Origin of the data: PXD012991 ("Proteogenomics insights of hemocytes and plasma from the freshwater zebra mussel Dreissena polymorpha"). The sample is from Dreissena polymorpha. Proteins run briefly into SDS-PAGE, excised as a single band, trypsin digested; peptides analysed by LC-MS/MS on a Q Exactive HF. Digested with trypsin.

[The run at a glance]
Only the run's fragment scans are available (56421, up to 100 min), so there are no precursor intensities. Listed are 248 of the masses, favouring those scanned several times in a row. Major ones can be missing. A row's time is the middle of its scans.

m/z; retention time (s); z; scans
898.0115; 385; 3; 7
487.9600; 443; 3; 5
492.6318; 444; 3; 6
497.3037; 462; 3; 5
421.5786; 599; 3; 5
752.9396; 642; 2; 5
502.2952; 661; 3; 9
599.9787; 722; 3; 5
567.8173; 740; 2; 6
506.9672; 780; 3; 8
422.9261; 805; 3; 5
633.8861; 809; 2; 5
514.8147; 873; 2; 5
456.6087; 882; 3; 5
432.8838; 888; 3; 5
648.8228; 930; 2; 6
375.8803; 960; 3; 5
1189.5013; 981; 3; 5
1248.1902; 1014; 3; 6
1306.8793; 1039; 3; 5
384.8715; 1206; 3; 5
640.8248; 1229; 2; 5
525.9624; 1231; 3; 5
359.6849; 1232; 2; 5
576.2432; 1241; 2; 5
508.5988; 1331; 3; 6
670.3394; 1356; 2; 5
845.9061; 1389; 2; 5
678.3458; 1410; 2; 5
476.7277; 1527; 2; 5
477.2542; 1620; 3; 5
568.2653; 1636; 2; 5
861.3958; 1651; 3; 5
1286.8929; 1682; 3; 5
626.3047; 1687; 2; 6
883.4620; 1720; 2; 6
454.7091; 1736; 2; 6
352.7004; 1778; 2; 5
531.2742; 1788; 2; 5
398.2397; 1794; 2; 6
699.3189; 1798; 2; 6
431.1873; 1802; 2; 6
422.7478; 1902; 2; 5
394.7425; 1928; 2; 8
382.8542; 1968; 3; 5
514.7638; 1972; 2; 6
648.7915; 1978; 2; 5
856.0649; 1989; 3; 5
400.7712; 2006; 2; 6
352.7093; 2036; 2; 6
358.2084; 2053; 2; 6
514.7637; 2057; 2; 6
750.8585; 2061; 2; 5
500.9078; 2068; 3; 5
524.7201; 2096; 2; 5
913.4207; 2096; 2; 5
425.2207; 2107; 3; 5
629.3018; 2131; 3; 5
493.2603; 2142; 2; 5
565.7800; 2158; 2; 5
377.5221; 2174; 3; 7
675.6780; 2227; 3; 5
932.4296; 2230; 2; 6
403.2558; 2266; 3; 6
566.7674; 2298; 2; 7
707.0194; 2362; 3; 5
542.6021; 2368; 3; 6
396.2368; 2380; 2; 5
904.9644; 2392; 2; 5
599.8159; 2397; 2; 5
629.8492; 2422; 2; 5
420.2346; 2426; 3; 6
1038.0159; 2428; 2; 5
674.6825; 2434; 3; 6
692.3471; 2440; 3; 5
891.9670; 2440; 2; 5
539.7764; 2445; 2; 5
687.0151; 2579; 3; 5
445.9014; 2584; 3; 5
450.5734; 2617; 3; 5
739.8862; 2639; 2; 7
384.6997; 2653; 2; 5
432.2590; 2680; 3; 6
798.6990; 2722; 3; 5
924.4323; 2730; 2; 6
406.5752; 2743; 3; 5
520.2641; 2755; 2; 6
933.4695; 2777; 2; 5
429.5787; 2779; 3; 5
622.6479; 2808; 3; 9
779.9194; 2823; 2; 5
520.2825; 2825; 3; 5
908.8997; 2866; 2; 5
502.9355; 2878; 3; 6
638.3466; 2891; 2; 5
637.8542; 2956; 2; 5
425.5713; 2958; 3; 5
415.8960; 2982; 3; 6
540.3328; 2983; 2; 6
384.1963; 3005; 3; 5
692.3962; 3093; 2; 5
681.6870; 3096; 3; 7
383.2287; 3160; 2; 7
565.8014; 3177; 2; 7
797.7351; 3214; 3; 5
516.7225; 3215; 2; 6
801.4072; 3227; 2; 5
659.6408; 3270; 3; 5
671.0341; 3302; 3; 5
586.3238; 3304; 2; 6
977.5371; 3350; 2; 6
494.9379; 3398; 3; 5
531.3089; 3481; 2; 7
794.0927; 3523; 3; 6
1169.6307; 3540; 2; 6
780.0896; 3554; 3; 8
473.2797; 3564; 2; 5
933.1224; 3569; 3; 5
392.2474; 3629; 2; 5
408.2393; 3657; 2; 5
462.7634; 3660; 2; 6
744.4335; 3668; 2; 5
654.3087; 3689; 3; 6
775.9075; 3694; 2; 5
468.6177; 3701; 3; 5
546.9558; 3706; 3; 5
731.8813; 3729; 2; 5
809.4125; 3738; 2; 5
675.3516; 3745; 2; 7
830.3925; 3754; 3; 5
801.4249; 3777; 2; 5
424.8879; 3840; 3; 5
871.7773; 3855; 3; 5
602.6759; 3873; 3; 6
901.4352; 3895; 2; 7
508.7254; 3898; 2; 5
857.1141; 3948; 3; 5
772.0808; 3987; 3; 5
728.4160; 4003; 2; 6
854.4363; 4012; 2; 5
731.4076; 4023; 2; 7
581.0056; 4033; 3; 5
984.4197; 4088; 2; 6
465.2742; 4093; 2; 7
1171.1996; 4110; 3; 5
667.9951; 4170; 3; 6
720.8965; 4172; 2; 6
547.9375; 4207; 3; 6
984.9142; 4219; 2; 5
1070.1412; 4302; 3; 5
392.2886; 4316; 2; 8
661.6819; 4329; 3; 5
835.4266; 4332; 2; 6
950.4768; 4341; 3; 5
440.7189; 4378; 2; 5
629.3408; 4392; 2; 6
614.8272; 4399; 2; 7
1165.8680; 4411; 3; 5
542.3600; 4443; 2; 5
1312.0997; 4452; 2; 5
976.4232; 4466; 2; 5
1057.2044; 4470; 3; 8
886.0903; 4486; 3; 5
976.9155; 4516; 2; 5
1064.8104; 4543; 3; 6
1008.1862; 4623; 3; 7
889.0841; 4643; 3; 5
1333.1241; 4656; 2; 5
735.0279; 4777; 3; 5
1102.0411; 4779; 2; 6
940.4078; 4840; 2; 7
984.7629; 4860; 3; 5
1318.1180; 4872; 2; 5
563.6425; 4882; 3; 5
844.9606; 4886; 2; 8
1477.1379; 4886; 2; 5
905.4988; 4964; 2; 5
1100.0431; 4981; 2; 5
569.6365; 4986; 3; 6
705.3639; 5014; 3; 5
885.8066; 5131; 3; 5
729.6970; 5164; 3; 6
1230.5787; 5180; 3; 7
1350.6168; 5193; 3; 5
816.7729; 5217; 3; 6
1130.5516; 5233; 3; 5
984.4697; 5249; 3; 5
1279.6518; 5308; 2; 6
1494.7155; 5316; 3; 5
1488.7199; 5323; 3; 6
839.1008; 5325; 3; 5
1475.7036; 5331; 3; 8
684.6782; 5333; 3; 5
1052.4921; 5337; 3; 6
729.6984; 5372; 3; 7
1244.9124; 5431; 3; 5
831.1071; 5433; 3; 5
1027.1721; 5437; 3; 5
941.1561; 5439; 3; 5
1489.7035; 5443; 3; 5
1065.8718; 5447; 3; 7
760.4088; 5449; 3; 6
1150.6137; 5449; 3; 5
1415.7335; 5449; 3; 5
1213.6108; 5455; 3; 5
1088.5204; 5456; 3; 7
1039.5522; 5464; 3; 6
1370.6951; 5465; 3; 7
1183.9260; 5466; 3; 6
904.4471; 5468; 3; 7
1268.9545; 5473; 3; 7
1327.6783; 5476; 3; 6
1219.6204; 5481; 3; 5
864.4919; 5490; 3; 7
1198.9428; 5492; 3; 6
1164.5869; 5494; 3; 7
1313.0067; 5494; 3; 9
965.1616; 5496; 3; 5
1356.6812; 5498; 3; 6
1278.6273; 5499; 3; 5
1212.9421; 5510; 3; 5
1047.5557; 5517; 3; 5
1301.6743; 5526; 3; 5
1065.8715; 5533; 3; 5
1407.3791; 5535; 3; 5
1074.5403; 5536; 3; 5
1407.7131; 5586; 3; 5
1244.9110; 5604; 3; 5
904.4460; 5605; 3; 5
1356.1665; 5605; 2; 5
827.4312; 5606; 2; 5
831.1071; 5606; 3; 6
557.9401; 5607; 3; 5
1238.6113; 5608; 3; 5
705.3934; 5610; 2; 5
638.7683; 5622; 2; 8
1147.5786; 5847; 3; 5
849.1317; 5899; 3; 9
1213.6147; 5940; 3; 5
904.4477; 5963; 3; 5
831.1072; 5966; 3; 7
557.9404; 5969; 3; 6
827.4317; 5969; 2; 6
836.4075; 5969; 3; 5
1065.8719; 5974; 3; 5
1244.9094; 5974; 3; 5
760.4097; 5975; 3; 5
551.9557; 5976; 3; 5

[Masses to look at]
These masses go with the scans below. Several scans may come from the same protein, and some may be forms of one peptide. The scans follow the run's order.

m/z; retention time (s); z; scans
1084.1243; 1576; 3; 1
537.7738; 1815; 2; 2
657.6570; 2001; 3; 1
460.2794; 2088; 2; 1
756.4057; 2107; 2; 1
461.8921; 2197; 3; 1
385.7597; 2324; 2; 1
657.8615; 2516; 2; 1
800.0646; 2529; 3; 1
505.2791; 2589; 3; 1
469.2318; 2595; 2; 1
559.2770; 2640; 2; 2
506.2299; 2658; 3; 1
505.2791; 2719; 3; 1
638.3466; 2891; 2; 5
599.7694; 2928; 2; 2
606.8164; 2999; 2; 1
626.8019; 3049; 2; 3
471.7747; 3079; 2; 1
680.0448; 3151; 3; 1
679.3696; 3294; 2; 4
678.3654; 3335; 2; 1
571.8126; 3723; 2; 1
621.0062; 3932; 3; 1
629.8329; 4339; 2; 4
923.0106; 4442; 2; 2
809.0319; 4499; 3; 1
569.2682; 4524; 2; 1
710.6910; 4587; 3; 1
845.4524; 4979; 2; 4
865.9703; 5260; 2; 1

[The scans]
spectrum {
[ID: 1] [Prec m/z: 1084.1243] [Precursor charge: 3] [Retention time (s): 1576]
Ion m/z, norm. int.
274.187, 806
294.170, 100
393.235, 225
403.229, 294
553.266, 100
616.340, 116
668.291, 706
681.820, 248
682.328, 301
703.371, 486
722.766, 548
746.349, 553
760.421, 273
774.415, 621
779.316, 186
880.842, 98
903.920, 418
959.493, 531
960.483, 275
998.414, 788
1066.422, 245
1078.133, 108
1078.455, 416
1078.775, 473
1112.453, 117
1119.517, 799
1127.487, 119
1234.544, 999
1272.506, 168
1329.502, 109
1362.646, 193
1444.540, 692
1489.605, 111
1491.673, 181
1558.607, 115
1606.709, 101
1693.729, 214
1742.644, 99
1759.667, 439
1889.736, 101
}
Ion assignments: y2 274.187, b2 294.170, b3 393.235, y3 403.229, b4 553.266, y5 616.340, b5 668.291, y12^2 681.820, y12^2+i 682.328, y6 703.371, b12^2 722.766, y13^2 746.349, y7 774.415, b13^2 779.316, y16^2 903.920, y9 959.493, b8 998.414, b18^2 1066.422, precursor-H2O^3 1078.133, precursor-NH3^3 1078.455, b9 1112.453, y10 1119.517, y11 1234.544, b10 1272.506, b11 1329.502, y12 1362.646, b12 1444.540, y13 1491.673, y14 1606.709, y15 1693.729, b15-NH3 1742.644, b15 1759.667
Top hit: RHVC[+57.0215]DQSDNC[+57.0215]GDLSDEKDC[+57.0215]GQASNVEVR
P(correct): 99%
Alternatives: none in contention

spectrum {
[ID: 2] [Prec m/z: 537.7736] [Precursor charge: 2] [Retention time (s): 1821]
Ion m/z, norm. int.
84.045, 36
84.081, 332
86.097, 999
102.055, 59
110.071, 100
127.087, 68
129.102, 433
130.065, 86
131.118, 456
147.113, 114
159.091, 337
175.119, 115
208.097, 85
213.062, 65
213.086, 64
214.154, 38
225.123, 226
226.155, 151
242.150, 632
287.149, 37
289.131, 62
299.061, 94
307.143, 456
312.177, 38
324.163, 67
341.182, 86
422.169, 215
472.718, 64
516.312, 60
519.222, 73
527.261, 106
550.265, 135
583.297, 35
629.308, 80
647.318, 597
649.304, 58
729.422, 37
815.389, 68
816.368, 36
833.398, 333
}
Ion assignments: immonium Q-NH3 84.045, immonium K-NH3 84.081, immonium L/I 86.097, y1-H2O 129.102, y1 147.113, immonium W 159.091, a2 214.154, b2-NH3 225.123, internal PK 226.155, b2 242.150, y2-H2O 289.131, y2 307.143, y5^2 324.163, internal PKD 341.182, y3 422.169, y7-NH3^2 472.718, internal WPKD 527.261, y4 550.265, y5-H2O 629.308, y5 647.318, y6-H2O 815.389, y6-NH3 816.368, y6 833.398
Top hit: LQWPKDC[+57.0215]K
P(correct): 99%
Alternatives: none in contention

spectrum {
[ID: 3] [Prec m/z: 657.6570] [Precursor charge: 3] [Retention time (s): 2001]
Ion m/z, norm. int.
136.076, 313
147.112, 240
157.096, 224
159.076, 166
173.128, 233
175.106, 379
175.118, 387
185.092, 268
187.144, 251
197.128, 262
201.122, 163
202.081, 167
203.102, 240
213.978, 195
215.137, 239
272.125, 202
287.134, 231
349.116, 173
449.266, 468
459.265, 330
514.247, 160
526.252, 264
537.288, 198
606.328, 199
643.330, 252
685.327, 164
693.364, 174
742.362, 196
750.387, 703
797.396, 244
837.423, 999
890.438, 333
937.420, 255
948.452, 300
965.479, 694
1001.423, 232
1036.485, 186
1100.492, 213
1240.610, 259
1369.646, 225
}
Ion assignments: immonium Y 136.076, y1 147.112, a2 175.106, b2-H2O 185.092, b2 203.102, b3-H2O 272.125, internal SAQ 287.134, y8^2 514.247, y4 526.252, y12^2 685.327, y14-NH3^2 797.396, y7 890.438, y11 1240.610, y12 1369.646
Top hit: TTSAQIEGGVHNLHSYEK
P(correct): 90%
Alternatives: none in contention

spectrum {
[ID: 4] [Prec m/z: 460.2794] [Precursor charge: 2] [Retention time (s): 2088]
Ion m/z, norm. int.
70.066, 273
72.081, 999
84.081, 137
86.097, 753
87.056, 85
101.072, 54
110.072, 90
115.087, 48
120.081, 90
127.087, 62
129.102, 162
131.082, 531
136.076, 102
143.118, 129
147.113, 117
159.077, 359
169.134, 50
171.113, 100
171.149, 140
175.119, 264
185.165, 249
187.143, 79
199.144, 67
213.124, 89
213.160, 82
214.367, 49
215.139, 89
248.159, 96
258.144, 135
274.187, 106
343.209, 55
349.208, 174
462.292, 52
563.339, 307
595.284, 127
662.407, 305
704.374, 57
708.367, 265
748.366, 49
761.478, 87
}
Ion assignments: immonium V 72.081, immonium K-NH3 84.081, immonium L/I 86.097, y1-H2O 129.102, a2 131.082, internal AV-CO 143.118, y1 147.113, b2 159.077, internal AV 171.113, internal VV-CO 171.149, internal TL-CO 187.143, internal VV 199.144, internal TL 215.139, y2 248.159, b3 258.144, y3 349.208, y4 462.292, y5 563.339, y6 662.407, y7 761.478
Top hit: SAVVTLTTK
P(correct): 90%
Alternatives: none in contention

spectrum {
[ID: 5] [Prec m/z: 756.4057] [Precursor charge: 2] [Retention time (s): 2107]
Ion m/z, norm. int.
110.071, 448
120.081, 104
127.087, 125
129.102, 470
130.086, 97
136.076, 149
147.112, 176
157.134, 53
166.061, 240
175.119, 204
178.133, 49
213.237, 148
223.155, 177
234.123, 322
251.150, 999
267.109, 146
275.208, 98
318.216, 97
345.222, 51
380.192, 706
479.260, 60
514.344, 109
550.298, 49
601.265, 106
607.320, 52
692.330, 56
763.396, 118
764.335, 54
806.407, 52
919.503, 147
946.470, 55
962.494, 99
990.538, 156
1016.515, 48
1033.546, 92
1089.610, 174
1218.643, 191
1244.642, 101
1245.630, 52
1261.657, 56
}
Ion assignments: immonium H 110.071, y1-H2O 129.102, y1-NH3 130.086, y1 147.112, a2 223.155, b2 251.150, internal HE 267.109, y2 318.216, b3 380.192, b4 479.260, b5 550.298, b6 607.320, y9-NH3 1016.515, y9 1033.546, y11-NH3 1244.642, y11 1261.657
Top hit: LHEVAGVSC[+57.0215]LQK[+43.0058]K
P(correct): 80%
Alternatives: anything else [20%]

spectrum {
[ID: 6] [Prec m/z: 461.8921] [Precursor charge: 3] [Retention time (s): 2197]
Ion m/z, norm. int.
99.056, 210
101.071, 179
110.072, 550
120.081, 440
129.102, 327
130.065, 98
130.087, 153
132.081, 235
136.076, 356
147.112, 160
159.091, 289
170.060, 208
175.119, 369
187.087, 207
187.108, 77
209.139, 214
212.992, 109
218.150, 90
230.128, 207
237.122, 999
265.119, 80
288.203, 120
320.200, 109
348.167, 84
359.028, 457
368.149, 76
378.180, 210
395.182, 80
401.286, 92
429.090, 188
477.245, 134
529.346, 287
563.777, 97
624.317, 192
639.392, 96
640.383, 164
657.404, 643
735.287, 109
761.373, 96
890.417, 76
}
Ion assignments: immonium H 110.072, immonium F 120.081, y1-H2O 129.102, y1-NH3 130.087, y1 147.112, immonium W 159.091, y2 218.150, a2 230.128, y3 378.180, b3 395.182, y4 477.245, y9^2 563.777, y5 624.317, y6 761.373, y7 890.417
Top hit: AWHVEHFVC[+57.0215]AK
P(correct): 98%
Alternatives: none in contention

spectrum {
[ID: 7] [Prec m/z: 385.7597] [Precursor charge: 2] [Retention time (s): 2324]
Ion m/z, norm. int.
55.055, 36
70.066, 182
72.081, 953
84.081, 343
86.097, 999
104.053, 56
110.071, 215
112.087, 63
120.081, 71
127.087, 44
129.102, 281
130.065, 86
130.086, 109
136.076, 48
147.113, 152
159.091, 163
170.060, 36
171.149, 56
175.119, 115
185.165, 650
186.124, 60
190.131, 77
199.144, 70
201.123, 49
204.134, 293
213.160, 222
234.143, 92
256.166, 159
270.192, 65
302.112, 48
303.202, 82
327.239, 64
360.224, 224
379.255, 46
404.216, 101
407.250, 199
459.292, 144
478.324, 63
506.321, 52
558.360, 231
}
Ion assignments: immonium V 72.081, immonium K-NH3 84.081, immonium L/I 86.097, y1-H2O 129.102, y1-NH3 130.086, y1 147.113, internal VV-CO 171.149, a2 185.165, y2-H2O 186.124, internal VV 199.144, y2 204.134, b2 213.160, internal VVG 256.166, y3 303.202, y4 360.224, y5 459.292, y6 558.360
Top hit: VIVVGVGK
P(correct): 99%
Alternatives: none in contention

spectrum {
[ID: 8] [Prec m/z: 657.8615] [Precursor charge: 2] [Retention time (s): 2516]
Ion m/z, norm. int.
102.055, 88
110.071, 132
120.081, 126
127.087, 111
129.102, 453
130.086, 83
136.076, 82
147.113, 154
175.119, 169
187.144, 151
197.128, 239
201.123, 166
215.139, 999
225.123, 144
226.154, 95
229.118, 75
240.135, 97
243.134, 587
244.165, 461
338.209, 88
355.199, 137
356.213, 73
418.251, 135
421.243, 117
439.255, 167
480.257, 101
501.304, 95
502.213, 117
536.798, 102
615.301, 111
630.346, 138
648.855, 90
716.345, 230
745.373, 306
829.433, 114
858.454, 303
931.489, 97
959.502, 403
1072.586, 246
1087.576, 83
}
Ion assignments: a1 102.055, y1-H2O 129.102, y1-NH3 130.086, y1 147.113, internal LD-CO 201.123, a2 215.139, b2-H2O 225.123, y2-H2O 226.154, internal LD 229.118, b2 243.134, y2 244.165, b3-H2O 338.209, y3-H2O 355.199, b3 356.213, b4-H2O 439.255, y8^2 480.257, y4 501.304, internal DEKE 502.213, y9^2 536.798, y5 630.346, precursor-H2O^2 648.855, y6 745.373, y7 858.454, y8 959.502, y9 1072.586
Top hit: ELLTLDEKEPK
P(correct): 99%
Alternatives: none in contention

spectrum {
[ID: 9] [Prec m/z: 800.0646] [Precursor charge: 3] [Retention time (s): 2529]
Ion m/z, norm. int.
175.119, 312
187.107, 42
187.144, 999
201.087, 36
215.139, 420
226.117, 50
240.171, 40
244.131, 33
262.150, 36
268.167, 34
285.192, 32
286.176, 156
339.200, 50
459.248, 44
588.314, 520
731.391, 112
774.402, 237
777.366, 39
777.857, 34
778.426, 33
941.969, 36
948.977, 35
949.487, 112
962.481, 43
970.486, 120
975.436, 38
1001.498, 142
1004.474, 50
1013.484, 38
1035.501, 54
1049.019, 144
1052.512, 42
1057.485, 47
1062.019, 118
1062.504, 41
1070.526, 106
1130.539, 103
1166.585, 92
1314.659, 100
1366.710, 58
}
Ion assignments: none made
Top hit: none found

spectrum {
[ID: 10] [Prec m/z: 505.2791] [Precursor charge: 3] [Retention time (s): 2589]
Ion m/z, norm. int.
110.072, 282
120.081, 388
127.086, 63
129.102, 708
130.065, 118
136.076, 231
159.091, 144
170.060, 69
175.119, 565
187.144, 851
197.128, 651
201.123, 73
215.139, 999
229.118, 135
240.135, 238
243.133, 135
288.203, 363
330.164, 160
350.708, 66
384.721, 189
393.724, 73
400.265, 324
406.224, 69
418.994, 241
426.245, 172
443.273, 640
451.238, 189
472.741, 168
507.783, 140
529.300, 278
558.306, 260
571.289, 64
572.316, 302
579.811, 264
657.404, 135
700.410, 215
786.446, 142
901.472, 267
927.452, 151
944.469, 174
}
Ion assignments: none made
Top hit: no confident match

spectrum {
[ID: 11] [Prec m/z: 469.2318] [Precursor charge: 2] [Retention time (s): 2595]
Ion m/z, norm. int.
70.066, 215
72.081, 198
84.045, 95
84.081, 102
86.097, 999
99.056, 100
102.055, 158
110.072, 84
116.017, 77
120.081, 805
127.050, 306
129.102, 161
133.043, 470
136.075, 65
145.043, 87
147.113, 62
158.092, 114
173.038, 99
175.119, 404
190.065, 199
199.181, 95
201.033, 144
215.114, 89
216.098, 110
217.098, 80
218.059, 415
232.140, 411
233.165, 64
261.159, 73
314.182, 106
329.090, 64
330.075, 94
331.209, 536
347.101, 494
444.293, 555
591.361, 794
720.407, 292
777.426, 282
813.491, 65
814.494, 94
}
Ion assignments: immonium V 72.081, immonium E-H2O 84.045, immonium L/I 86.097, immonium E 102.055, immonium F 120.081, a1 133.043, y1-NH3 158.092, y1 175.119, a2 190.065, y2-NH3 215.114, b2 218.059, y2 232.140, internal FI-CO 233.165, internal FI 261.159, y3-NH3 314.182, b3-H2O 329.090, y3 331.209, b3 347.101, y4 444.293, y5 591.361, y6 720.407, y7 777.426
Top hit: C[+57.0215]GEFIVGR
P(correct): 99%
Alternatives: none in contention

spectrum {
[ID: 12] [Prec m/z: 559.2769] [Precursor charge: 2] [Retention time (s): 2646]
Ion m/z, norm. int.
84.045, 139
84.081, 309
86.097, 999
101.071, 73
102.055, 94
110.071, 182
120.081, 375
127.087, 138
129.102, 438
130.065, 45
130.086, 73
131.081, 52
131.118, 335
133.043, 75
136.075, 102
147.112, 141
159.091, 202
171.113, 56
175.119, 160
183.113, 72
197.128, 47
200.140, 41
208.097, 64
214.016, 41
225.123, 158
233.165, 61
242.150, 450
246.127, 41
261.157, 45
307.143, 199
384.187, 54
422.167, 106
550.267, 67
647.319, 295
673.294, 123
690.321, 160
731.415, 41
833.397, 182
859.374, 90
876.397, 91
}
Relative to scan 2, this peptide measures about 43.01 Da heavier. The peaks in common include that scan's b2, y1, y2 and y3. Moved by the same mass: that scan's y5 to 690.321, y6 to 876.397.
Ion assignments: immonium Q-NH3 84.045, immonium K-NH3 84.081, immonium L/I 86.097, immonium Q 101.071, y1-H2O 129.102, y1-NH3 130.086, immonium C(cam) 133.043, y1 147.112, immonium W 159.091, b2-NH3 225.123, b2 242.150, y2 307.143, internal PK[+43.0058]D 384.187, y3 422.167, precursor-H2O^2 550.267, y5-NH3 673.294, y5 690.321, y6-NH3 859.374, y6 876.397
Top hit: LQWPK[+43.0058]DC[+57.0215]K
P(correct): 85%
Alternatives: anything else [15%]

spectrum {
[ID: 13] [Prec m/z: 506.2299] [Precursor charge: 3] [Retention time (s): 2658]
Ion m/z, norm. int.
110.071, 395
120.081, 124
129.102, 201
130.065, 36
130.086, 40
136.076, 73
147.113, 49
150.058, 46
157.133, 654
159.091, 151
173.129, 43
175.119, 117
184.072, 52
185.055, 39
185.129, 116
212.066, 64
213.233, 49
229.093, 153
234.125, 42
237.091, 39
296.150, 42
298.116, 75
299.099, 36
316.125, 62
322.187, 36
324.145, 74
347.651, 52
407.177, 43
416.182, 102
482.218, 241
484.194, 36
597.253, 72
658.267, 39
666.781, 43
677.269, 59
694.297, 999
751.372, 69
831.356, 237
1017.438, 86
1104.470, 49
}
Ion assignments: immonium H 110.071, immonium F 120.081, a2 157.133, immonium W 159.091, y1 175.119, b2 185.129, internal NN 229.093, internal WH-CO 296.150, internal NNS-H2O 298.116, internal NNS 316.125, y2 322.187, internal WH 324.145, y5^2 347.651, y6-H2O^2 407.177, y6^2 416.182, y3 482.218, y10-NH3^2 658.267, y10^2 666.781, y5-NH3 677.269, y5 694.297, y6 831.356, y7 1017.438, y8 1104.470
Top hit: ALNNSWHPDC[+57.0215]FR
P(correct): 99%
Alternatives: none in contention

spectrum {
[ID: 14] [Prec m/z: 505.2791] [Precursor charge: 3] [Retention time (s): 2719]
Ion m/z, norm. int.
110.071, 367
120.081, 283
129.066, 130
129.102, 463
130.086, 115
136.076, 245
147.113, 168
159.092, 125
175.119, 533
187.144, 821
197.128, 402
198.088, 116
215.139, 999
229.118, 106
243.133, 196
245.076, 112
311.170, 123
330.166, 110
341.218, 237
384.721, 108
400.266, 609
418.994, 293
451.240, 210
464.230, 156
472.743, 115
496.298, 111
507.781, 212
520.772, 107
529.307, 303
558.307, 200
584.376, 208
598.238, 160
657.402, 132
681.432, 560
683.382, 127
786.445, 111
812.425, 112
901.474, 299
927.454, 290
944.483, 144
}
Ion assignments: none made
Top hit: unassigned

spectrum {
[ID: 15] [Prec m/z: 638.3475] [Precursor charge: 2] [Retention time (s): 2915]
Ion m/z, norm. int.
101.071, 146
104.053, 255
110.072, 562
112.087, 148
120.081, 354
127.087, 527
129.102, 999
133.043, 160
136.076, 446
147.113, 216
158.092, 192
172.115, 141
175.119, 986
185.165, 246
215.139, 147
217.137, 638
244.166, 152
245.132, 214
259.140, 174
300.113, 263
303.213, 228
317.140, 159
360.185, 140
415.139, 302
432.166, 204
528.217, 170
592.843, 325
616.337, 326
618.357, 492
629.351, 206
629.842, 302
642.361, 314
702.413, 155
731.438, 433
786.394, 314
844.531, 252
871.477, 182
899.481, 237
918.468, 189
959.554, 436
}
Ion assignments: immonium R-NH3 112.087, a1 133.043, y1-NH3 158.092, y1 175.119, internal LT 215.139, y2-NH3 259.140, b2-NH3 300.113, b2 317.140, y3-NH3 360.185, b3-NH3 415.139, b3 432.166, y6 618.357, y7 731.438, b7 786.394, y8 844.531, a8 871.477, b8 899.481, y9 959.554
Top hit: C[+57.0215]RDIIGALTTR
P(correct): 99%
Alternatives: none in contention

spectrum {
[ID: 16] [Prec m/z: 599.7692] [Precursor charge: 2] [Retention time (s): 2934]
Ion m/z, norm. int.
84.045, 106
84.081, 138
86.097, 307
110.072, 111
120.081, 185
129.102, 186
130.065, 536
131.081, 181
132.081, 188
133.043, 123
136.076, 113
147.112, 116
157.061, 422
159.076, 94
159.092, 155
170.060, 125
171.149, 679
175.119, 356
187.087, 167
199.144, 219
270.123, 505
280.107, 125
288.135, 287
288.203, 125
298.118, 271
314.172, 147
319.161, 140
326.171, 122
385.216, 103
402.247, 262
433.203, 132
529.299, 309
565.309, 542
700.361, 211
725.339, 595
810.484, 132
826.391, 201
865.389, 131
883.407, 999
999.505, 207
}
Ion assignments: immonium E-H2O 84.045, immonium L/I 86.097, internal GT-CO 131.081, immonium C(cam) 133.043, immonium Y 136.076, internal GT 159.076, immonium W 159.092, y1 175.119, a2 288.135, y2 288.203, b2-H2O 298.118, y3-NH3 385.216, y3 402.247, y7-H2O^2 433.203, y4 565.309, y5 725.339, y6 826.391, y7 883.407
Top hit: EWGTC[+57.0215]YNIR
P(correct): 99%
Alternatives: none in contention

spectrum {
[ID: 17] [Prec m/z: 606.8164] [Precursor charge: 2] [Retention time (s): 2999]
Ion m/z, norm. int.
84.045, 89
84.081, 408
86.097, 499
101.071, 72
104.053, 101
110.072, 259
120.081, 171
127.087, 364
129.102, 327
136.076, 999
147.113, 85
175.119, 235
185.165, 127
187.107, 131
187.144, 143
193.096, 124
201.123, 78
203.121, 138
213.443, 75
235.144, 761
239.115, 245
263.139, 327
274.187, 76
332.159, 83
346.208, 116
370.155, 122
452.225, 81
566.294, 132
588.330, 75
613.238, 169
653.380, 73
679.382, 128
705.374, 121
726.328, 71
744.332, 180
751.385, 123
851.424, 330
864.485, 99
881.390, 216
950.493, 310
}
Ion assignments: immonium K-NH3 84.081, immonium L/I 86.097, y1-H2O 129.102, immonium Y 136.076, y1 147.113, y2-NH3 201.123, a2 235.144, b2 263.139, y4 346.208, y6 566.294, y7 679.382, y9 851.424, y10 950.493
Top hit: VYVGDLGYGAAK
P(correct): 99%
Alternatives: none in contention

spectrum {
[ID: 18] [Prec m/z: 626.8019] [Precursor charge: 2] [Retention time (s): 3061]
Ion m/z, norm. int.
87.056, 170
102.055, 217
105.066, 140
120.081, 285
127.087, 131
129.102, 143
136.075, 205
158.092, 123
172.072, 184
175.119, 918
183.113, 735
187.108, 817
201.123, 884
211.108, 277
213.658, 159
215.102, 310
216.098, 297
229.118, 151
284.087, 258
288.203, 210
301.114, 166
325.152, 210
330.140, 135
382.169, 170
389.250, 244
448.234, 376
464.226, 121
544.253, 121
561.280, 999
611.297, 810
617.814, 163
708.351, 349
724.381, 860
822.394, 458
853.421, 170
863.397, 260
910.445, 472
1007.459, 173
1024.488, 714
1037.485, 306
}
Ion assignments: immonium N 87.056, a1 102.055, immonium Y 136.075, y1-NH3 158.092, internal NG 172.072, y1 175.119, a2 201.123, b2-H2O 211.108, b2 229.118, y2 288.203, internal NGE 301.114, b3-H2O 325.152, b4-H2O 382.169, y3 448.234, y4 611.297, y5 724.381, y6 853.421, y7 910.445, y8-NH3 1007.459, y8 1024.488
Top hit: EVNGELYC[+57.0215]LR
P(correct): 99%
Alternatives: none in contention

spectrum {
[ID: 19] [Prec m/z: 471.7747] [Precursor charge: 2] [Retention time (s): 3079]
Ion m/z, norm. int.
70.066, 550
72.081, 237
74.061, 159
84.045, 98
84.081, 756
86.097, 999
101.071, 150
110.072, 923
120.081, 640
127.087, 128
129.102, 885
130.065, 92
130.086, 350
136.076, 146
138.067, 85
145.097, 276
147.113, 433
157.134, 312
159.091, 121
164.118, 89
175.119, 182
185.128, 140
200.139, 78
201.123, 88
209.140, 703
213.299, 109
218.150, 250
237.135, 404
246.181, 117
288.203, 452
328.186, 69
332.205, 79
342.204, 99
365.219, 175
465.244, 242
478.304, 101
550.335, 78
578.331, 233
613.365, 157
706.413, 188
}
Ion assignments: immonium V 72.081, immonium K-NH3 84.081, immonium L/I 86.097, immonium H 110.072, immonium F 120.081, y1-H2O 129.102, y1-NH3 130.086, y1 147.113, y2-H2O 200.139, y2-NH3 201.123, a2 209.140, y2 218.150, b2 237.135, internal VLD 328.186, b3-H2O 332.205, internal LDI 342.204, y3 365.219, b4 465.244, y4 478.304, a5 550.335, b5 578.331, y6 706.413
Top hit: HVLDIFAK
P(correct): 99%
Alternatives: none in contention

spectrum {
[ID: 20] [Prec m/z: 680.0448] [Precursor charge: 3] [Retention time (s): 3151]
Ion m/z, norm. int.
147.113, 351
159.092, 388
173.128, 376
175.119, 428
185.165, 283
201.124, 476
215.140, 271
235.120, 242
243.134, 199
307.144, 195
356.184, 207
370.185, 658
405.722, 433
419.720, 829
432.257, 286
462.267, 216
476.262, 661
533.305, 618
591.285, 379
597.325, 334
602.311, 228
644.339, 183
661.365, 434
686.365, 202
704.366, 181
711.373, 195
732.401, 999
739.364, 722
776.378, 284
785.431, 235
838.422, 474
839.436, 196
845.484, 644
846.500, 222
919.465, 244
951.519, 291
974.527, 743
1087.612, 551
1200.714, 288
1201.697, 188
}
Ion assignments: internal LS-CO 173.128, y1 175.119, a2 185.165, internal LS 201.124, internal IE-CO 215.140, internal IE 243.134, b6^2 370.185, b7^2 419.720, y4 432.257, b8^2 476.262, y5 533.305, b10^2 597.325, b5 602.311, y6-NH3 644.339, y6 661.365, a6 711.373, y7 732.401, b6 739.364, y8 845.484, b8 951.519, y9 974.527, y10 1087.612
Top hit: LVHHDHVLIELAQTGLSR
P(correct): 99%
Alternatives: none in contention

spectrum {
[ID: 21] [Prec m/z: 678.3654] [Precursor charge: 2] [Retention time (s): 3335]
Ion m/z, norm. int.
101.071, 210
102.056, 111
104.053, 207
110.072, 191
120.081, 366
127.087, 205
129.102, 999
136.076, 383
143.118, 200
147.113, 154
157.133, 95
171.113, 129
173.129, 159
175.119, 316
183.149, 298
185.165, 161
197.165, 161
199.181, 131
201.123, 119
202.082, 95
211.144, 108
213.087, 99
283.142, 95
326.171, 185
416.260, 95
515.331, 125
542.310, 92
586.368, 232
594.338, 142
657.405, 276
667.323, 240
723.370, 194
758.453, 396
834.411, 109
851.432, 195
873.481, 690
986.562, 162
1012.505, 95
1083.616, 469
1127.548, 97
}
Ion assignments: y1 175.119, internal PLD 326.171, y4 416.260, y5 515.331, y11^2 542.310, y6 586.368, y7 657.405, y8 758.453, y9 873.481, y10 986.562, y11 1083.616
Top hit: ASNPLDTAAVVAAR
P(correct): 99%
Alternatives: none in contention

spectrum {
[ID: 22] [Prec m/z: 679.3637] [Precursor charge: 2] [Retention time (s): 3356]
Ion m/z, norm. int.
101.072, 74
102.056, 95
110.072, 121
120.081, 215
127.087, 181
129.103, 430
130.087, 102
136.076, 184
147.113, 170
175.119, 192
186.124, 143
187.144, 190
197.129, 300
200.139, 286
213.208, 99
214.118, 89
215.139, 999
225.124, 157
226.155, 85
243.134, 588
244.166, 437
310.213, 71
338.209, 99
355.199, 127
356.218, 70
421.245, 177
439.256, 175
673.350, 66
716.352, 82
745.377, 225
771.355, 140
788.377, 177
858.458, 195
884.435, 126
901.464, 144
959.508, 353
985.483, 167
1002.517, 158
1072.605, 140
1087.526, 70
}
Compared with scan 8, the neutral mass is about 43.00 Da heavier. Shared peaks include that scan's b2, b3, y1 and y2. Moved by the same mass: scan 8's y5 to 673.350, y6 to 788.377, y7 to 901.464, y8 to 1002.517.
Ion assignments: a1 102.056, y1-H2O 129.103, y1-NH3 130.087, y1 147.113, a2 215.139, b2-H2O 225.124, y2-H2O 226.155, b2 243.134, y2 244.166, b3-H2O 338.209, y3-H2O 355.199, b3 356.218, b4-H2O 439.256, y5 673.350, y6-NH3 771.355, y6 788.377, y7-NH3 884.435, y7 901.464, y8-NH3 985.483, y8 1002.517
Top hit: ELLTLDEK[+43.0058]EPK
P(correct): 90%
Alternatives: none in contention

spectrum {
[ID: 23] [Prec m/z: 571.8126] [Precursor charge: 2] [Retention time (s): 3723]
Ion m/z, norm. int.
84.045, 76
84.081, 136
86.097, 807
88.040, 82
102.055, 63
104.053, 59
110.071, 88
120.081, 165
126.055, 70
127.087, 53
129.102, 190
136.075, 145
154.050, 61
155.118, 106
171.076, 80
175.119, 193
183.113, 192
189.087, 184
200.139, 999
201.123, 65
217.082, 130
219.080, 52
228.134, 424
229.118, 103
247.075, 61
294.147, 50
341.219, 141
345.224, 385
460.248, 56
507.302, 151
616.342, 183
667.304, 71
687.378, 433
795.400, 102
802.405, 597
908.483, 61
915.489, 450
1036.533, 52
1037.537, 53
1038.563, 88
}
Ion assignments: immonium L/I 86.097, immonium D 88.040, y1 175.119, a2 200.139, internal ID-CO 201.123, b2 228.134, internal ID 229.118, b3 341.219, y3 345.224, y4 460.248, y6 616.342, y7 687.378, y8 802.405, y9 915.489
Top hit: NLIDAGVDGLR
P(correct): 99%
Alternatives: none in contention

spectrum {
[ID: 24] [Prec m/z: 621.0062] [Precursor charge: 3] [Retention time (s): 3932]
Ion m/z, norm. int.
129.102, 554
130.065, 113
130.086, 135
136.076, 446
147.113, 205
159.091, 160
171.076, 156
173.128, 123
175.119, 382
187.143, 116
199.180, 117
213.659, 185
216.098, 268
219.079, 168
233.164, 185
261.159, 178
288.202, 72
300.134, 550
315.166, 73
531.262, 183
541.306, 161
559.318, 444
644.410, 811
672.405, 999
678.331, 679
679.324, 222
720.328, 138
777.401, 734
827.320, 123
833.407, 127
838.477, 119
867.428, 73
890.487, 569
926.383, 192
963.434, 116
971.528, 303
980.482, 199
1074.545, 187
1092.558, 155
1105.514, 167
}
Ion assignments: immonium W 159.091, y1 175.119, internal PW[+15.9949] 300.134, y4 531.262, b5-H2O 541.306, b5 559.318, a6 644.410, b6 672.405, y5 678.331, y6 777.401, y7 890.487, b8 971.528, y8 1092.558
Top hit: RTITSIPW[+15.9949]IVFNNQR
P(correct): 75%
Alternatives: anything else [25%]

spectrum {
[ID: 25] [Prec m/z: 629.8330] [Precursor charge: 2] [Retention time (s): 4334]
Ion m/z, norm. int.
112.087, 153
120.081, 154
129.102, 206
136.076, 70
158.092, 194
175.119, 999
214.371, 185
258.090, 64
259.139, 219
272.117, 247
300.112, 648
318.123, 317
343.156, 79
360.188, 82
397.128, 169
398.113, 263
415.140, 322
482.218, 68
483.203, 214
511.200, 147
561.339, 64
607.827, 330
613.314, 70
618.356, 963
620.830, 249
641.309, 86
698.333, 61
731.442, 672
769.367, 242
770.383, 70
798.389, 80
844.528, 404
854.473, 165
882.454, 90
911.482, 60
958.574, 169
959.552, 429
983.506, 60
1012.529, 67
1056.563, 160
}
Relative to scan 15, this peptide measures about 17.03 Da lighter. Recurring here: scan 15's y1, y6, y7, y8 and y9. Shifted by that mass: scan 15's b2 to 300.112, b3 to 415.140, b7 to 769.367, b8 to 882.454.
Ion assignments: immonium R-NH3 112.087, y1-NH3 158.092, y1 175.119, y2-NH3 259.139, a2 272.117, b2 300.112, y3-NH3 360.188, b3-H2O 397.128, b3-NH3 398.113, b3 415.140, b4-NH3 511.200, y5 561.339, a5 613.314, y6 618.356, precursor-H2O^2 620.830, b5 641.309, b6 698.333, y7 731.442, b7 769.367, y8 844.528, b8 882.454, y9 959.552, b9 983.506
Top hit: C[+39.9949]RDIIGALTTR
P(correct): 75%
Alternatives: anything else [25%]

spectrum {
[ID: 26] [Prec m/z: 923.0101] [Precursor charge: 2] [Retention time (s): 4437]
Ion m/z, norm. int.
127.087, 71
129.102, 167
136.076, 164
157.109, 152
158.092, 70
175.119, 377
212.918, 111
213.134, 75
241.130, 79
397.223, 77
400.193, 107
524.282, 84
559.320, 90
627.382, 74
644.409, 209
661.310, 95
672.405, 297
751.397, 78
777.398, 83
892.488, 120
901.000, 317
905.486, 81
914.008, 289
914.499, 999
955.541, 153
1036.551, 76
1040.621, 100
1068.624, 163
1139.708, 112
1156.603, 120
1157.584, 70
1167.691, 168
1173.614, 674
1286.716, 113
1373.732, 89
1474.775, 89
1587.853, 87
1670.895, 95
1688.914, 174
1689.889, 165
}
Ion assignments: y1-H2O 157.109, y1-NH3 158.092, y1 175.119, b2-NH3 241.130, internal IPW 397.223, y3-NH3 400.193, b5 559.320, a6 644.409, y5-NH3 661.310, b6 672.405, y6 777.398, precursor-H2O^2 914.008, precursor-NH3^2 914.499, b8 955.541, a9 1040.621, b9 1068.624, y9-NH3 1156.603, b10 1167.691, y9 1173.614, y10 1286.716, y11 1373.732, y12 1474.775, y13 1587.853, b14 1670.895, y14 1688.914
Top hit: RTITSIPWIVFNNQR
P(correct): 99%
Alternatives: none in contention

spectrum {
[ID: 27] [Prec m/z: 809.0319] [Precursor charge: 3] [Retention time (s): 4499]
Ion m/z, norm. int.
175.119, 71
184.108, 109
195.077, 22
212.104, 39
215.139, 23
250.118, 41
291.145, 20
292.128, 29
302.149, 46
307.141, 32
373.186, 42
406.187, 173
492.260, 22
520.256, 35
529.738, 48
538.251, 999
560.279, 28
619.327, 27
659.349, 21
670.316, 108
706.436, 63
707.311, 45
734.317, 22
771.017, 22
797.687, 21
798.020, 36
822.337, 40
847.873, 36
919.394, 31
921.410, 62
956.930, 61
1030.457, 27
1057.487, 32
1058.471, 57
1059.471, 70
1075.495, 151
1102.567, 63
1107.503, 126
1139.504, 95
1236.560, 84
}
Ion assignments: y1 175.119, a2 184.108, b2-NH3 195.077, b2 212.104, b3-H2O 291.145, b3-NH3 292.128, internal PGF 302.149, internal PGFA 373.186, y3 406.187, internal PGFAF 520.256, y9-NH3^2 529.738, y9^2 538.251, internal PGFAFV 619.327, internal PRDVSD 670.316, y6 707.311, y20^3 771.017, y7 822.337, y14^2 847.873, y15^2 921.410, y16^2 956.930, y17^2 1030.457, y9-H2O 1057.487, y9-NH3 1058.471, y9-NH3+i 1059.471, y9 1075.495, y19^2 1107.503
Top hit: NPPGFAFVEFEDPRDVSDAC[+57.0215]R
P(correct): 99%
Alternatives: none in contention

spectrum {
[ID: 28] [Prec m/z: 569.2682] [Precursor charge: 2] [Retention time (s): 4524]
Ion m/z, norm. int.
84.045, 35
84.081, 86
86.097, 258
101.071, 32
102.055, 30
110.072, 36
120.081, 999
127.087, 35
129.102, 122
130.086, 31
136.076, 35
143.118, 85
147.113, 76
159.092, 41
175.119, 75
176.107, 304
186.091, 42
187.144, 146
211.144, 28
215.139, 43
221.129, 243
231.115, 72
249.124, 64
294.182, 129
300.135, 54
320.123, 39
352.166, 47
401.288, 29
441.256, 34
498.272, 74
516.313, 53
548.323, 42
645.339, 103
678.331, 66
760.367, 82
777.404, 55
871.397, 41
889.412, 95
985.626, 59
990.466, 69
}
Ion assignments: immonium E-H2O 84.045, immonium Q 101.071, immonium E 102.055, immonium F 120.081, y1 175.119, a2 221.129, b2-H2O 231.115, b2 249.124, y7 760.367, y8-H2O 871.397, y8 889.412, y9 990.466
Top hit: FTETQNAGNR
P(correct): 80%
Alternatives: anything else [20%]

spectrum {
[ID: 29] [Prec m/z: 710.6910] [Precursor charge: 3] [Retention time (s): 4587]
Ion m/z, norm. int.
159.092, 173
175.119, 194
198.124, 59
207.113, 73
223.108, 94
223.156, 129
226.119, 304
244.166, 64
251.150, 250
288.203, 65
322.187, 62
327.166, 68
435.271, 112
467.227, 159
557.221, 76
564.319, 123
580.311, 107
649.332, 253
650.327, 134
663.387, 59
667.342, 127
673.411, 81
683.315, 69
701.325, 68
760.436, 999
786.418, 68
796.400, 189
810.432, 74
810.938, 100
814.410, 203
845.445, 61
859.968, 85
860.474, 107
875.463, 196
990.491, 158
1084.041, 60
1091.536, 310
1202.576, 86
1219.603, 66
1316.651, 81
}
Ion assignments: y1 175.119, internal PQ-CO 198.124, a2 223.156, internal PQ 226.119, b2 251.150, y2 322.187, internal PQT 327.166, y3 435.271, b4 467.227, internal PQTDD 557.221, y4 564.319, b5 580.311, b6-H2O 649.332, y5 663.387, b6 667.342, y6 760.436, a7 786.418, b7-H2O 796.400, b7 814.410, y7 875.463, y8 990.491, y9 1091.536, y10-NH3 1202.576, y10 1219.603, y11 1316.651
Top hit: HLSEISFPQTDDPVELFR
P(correct): 99%
Alternatives: none in contention

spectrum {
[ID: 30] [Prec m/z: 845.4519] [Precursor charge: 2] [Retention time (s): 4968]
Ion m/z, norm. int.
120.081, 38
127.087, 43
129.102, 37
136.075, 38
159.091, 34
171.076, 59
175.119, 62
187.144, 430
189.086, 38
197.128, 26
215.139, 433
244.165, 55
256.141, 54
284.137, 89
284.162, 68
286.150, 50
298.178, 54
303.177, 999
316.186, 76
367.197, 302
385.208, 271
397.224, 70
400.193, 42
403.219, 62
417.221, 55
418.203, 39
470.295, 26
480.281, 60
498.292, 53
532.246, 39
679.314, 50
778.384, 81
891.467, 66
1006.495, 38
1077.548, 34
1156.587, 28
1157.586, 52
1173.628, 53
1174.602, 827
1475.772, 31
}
Ion assignments: immonium F 120.081, immonium W 159.091, internal TS-H2O 171.076, y1 175.119, a2 187.144, internal TS 189.086, b2-H2O 197.128, b2 215.139, internal PW 284.137, y2-NH3 286.150, b3-H2O 298.178, y2 303.177, b3 316.186, b4-H2O 385.208, internal IPW 397.224, y3-H2O 400.193, b4 403.219, y3 418.203, b5-H2O 498.292, y4 532.246, y5 679.314, y6 778.384, y7 891.467, y8 1077.548, y9-NH3 1157.586, y9 1174.602, y12 1475.772
Top hit: TITSIPWIVFNN[+0.9840]QR
P(correct): 80%
Alternatives: TITSIPWIVFN[+0.9840]NQR [15%]
Too few site-determining ions to place the modification firmly.

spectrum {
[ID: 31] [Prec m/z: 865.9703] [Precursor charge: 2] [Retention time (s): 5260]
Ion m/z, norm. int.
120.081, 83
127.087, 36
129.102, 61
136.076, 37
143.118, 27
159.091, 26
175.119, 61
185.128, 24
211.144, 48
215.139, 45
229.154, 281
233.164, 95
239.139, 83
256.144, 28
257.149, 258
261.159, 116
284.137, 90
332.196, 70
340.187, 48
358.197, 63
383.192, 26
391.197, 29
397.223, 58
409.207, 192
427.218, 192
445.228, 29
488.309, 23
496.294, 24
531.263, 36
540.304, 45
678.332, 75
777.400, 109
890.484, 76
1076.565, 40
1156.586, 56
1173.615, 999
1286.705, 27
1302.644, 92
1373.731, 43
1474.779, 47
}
Against scan 26, this peptide measures about 114.08 Da lighter. The peaks in common include that scan's y1, y6, y9, y10, y11 and y12.
Ion assignments: immonium F 120.081, immonium W 159.091, y1 175.119, internal IP 211.144, internal IT 215.139, a2 229.154, b2-H2O 239.139, internal PW-CO 256.144, b2 257.149, internal PW 284.137, b3-H2O 340.187, b3 358.197, internal IPW 397.223, b4-H2O 427.218, b4 445.228, internal PWIV 496.294, y4 531.263, b5-H2O 540.304, y5 678.332, y6 777.400, y7 890.484, y8 1076.565, y9-NH3 1156.586, y9 1173.615, y10 1286.705, y11 1373.731, y12 1474.779
Top hit: [+42.0106]-TITSIPWIVFNNQR
P(correct): 85%
Alternatives: anything else [15%]

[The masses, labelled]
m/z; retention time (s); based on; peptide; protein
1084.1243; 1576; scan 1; RHVC[+57.0215]DQSDNC[+57.0215]GDLSDEKDC[+57.0215]GQASNVEVR; SRCR domain-containing protein (A0A9D4LTW9)
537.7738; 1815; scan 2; LQWPKDC[+57.0215]K; Uncharacterized protein (A0A9D4MFQ2)
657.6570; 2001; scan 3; TTSAQIEGGVHNLHSYEK; IMP dehydrogenase/GMP reductase domain-containing protein (A0A9D4GLV9)
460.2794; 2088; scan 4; SAVVTLTTK; MIF4G domain-containing protein (A0A9D4L1U4)
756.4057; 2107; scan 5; LHEVAGVSC[+57.0215]LQK[+43.0058]K (uncertain); SRCR domain-containing protein (A0A9D4LTW9), if the peptide is right
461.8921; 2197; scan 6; AWHVEHFVC[+57.0215]AK; LIM zinc-binding domain-containing protein (A0A9D4J712)
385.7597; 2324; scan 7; VIVVGVGK; VWFA domain-containing protein (A0A9D4K1N8)
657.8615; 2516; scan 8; ELLTLDEKEPK; Small ribosomal subunit protein uS4 (A0A9D4M6J5)
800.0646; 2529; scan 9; not assigned; -
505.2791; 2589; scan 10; not assigned; -
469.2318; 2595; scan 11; C[+57.0215]GEFIVGR; LIM zinc-binding domain-containing protein (A0A9D4J712)
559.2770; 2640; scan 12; LQWPK[+43.0058]DC[+57.0215]K; Uncharacterized protein (A0A9D4MFQ2)
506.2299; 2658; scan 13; ALNNSWHPDC[+57.0215]FR; LIM zinc-binding domain-containing protein (A0A9D4J712)
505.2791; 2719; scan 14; not assigned; -
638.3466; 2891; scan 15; C[+57.0215]RDIIGALTTR; Uncharacterized protein (A0A9D4MFQ2)
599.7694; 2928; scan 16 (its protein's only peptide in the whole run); EWGTC[+57.0215]YNIR; Uncharacterized protein (A0A9D4GMZ3) (rests on one peptide)
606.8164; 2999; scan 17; VYVGDLGYGAAK; RRM domain-containing protein (A0A9D4NC80)
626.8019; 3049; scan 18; EVNGELYC[+57.0215]LR; LIM zinc-binding domain-containing protein (A0A9D4J712)
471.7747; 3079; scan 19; HVLDIFAK; Aminotransferase class I/classII large domain-containing protein (A0A9D4FMR8)
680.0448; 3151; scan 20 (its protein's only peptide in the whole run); LVHHDHVLIELAQTGLSR; Mcm6 C-terminal winged-helix domain-containing protein (A0A9D4BP62) (rests on one peptide)
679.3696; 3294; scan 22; ELLTLDEK[+43.0058]EPK; Small ribosomal subunit protein uS4 (A0A9D4M6J5)
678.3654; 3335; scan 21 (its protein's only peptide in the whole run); ASNPLDTAAVVAAR; Lysosomal Pro-X carboxypeptidase (A0A9D4KNF7) (rests on one peptide)
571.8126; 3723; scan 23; NLIDAGVDGLR; IMP dehydrogenase/GMP reductase domain-containing protein (A0A9D4GLV9)
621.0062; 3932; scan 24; RTITSIPW[+15.9949]IVFNNQR (uncertain); Uncharacterized protein (A0A9D4MFQ2), if the peptide is right
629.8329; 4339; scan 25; C[+39.9949]RDIIGALTTR (uncertain); Uncharacterized protein (A0A9D4MFQ2), if the peptide is right
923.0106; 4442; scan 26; RTITSIPWIVFNNQR; Uncharacterized protein (A0A9D4MFQ2)
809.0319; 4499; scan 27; NPPGFAFVEFEDPRDVSDAC[+57.0215]R; RRM domain-containing protein (A0A9D4NC80)
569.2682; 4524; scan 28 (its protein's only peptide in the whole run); FTETQNAGNR (uncertain); Uncharacterized protein (A0A9D4H0T8), if the peptide is right (rests on one peptide)
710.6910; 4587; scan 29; HLSEISFPQTDDPVELFR; MIF4G domain-containing protein (A0A9D4L1U4)
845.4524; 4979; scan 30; TITSIPWIVFNN[+0.9840]QR (site uncertain); Uncharacterized protein (A0A9D4MFQ2)
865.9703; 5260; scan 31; [+42.0106]-TITSIPWIVFNNQR; Uncharacterized protein (A0A9D4MFQ2)

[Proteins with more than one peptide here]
- Scans 2, 12, 15, 26, 30 and 31: 4 peptides of Uncharacterized protein (DPMN_037633, A0A9D4MFQ2). These scans cover residues 39-46 and 77-102 of its 134 residues. Scans 24 and 25 may belong here too.
- Scans 3 and 23: 2 peptides of IMP dehydrogenase/GMP reductase domain-containing protein (DPMN_121150, A0A9D4GLV9). These scans cover residues 105-115 and 287-304 of its 307 residues.
- Scans 4 and 29: 2 peptides of MIF4G domain-containing protein (DPMN_091573, A0A9D4L1U4). These scans cover residues 80-106 of its 310 residues.
- Scans 6, 11, 13 and 18: 4 peptides of LIM zinc-binding domain-containing protein (DPMN_151155, A0A9D4J712). These scans cover residues 1894-1901, 1905-1916, 1994-2003 and 2031-2041 of its 2145 residues.
- Scans 17 and 27: 2 peptides of RRM domain-containing protein (DPMN_015125, A0A9D4NC80). These scans cover residues 10-21 and 42-62 of its 158 residues.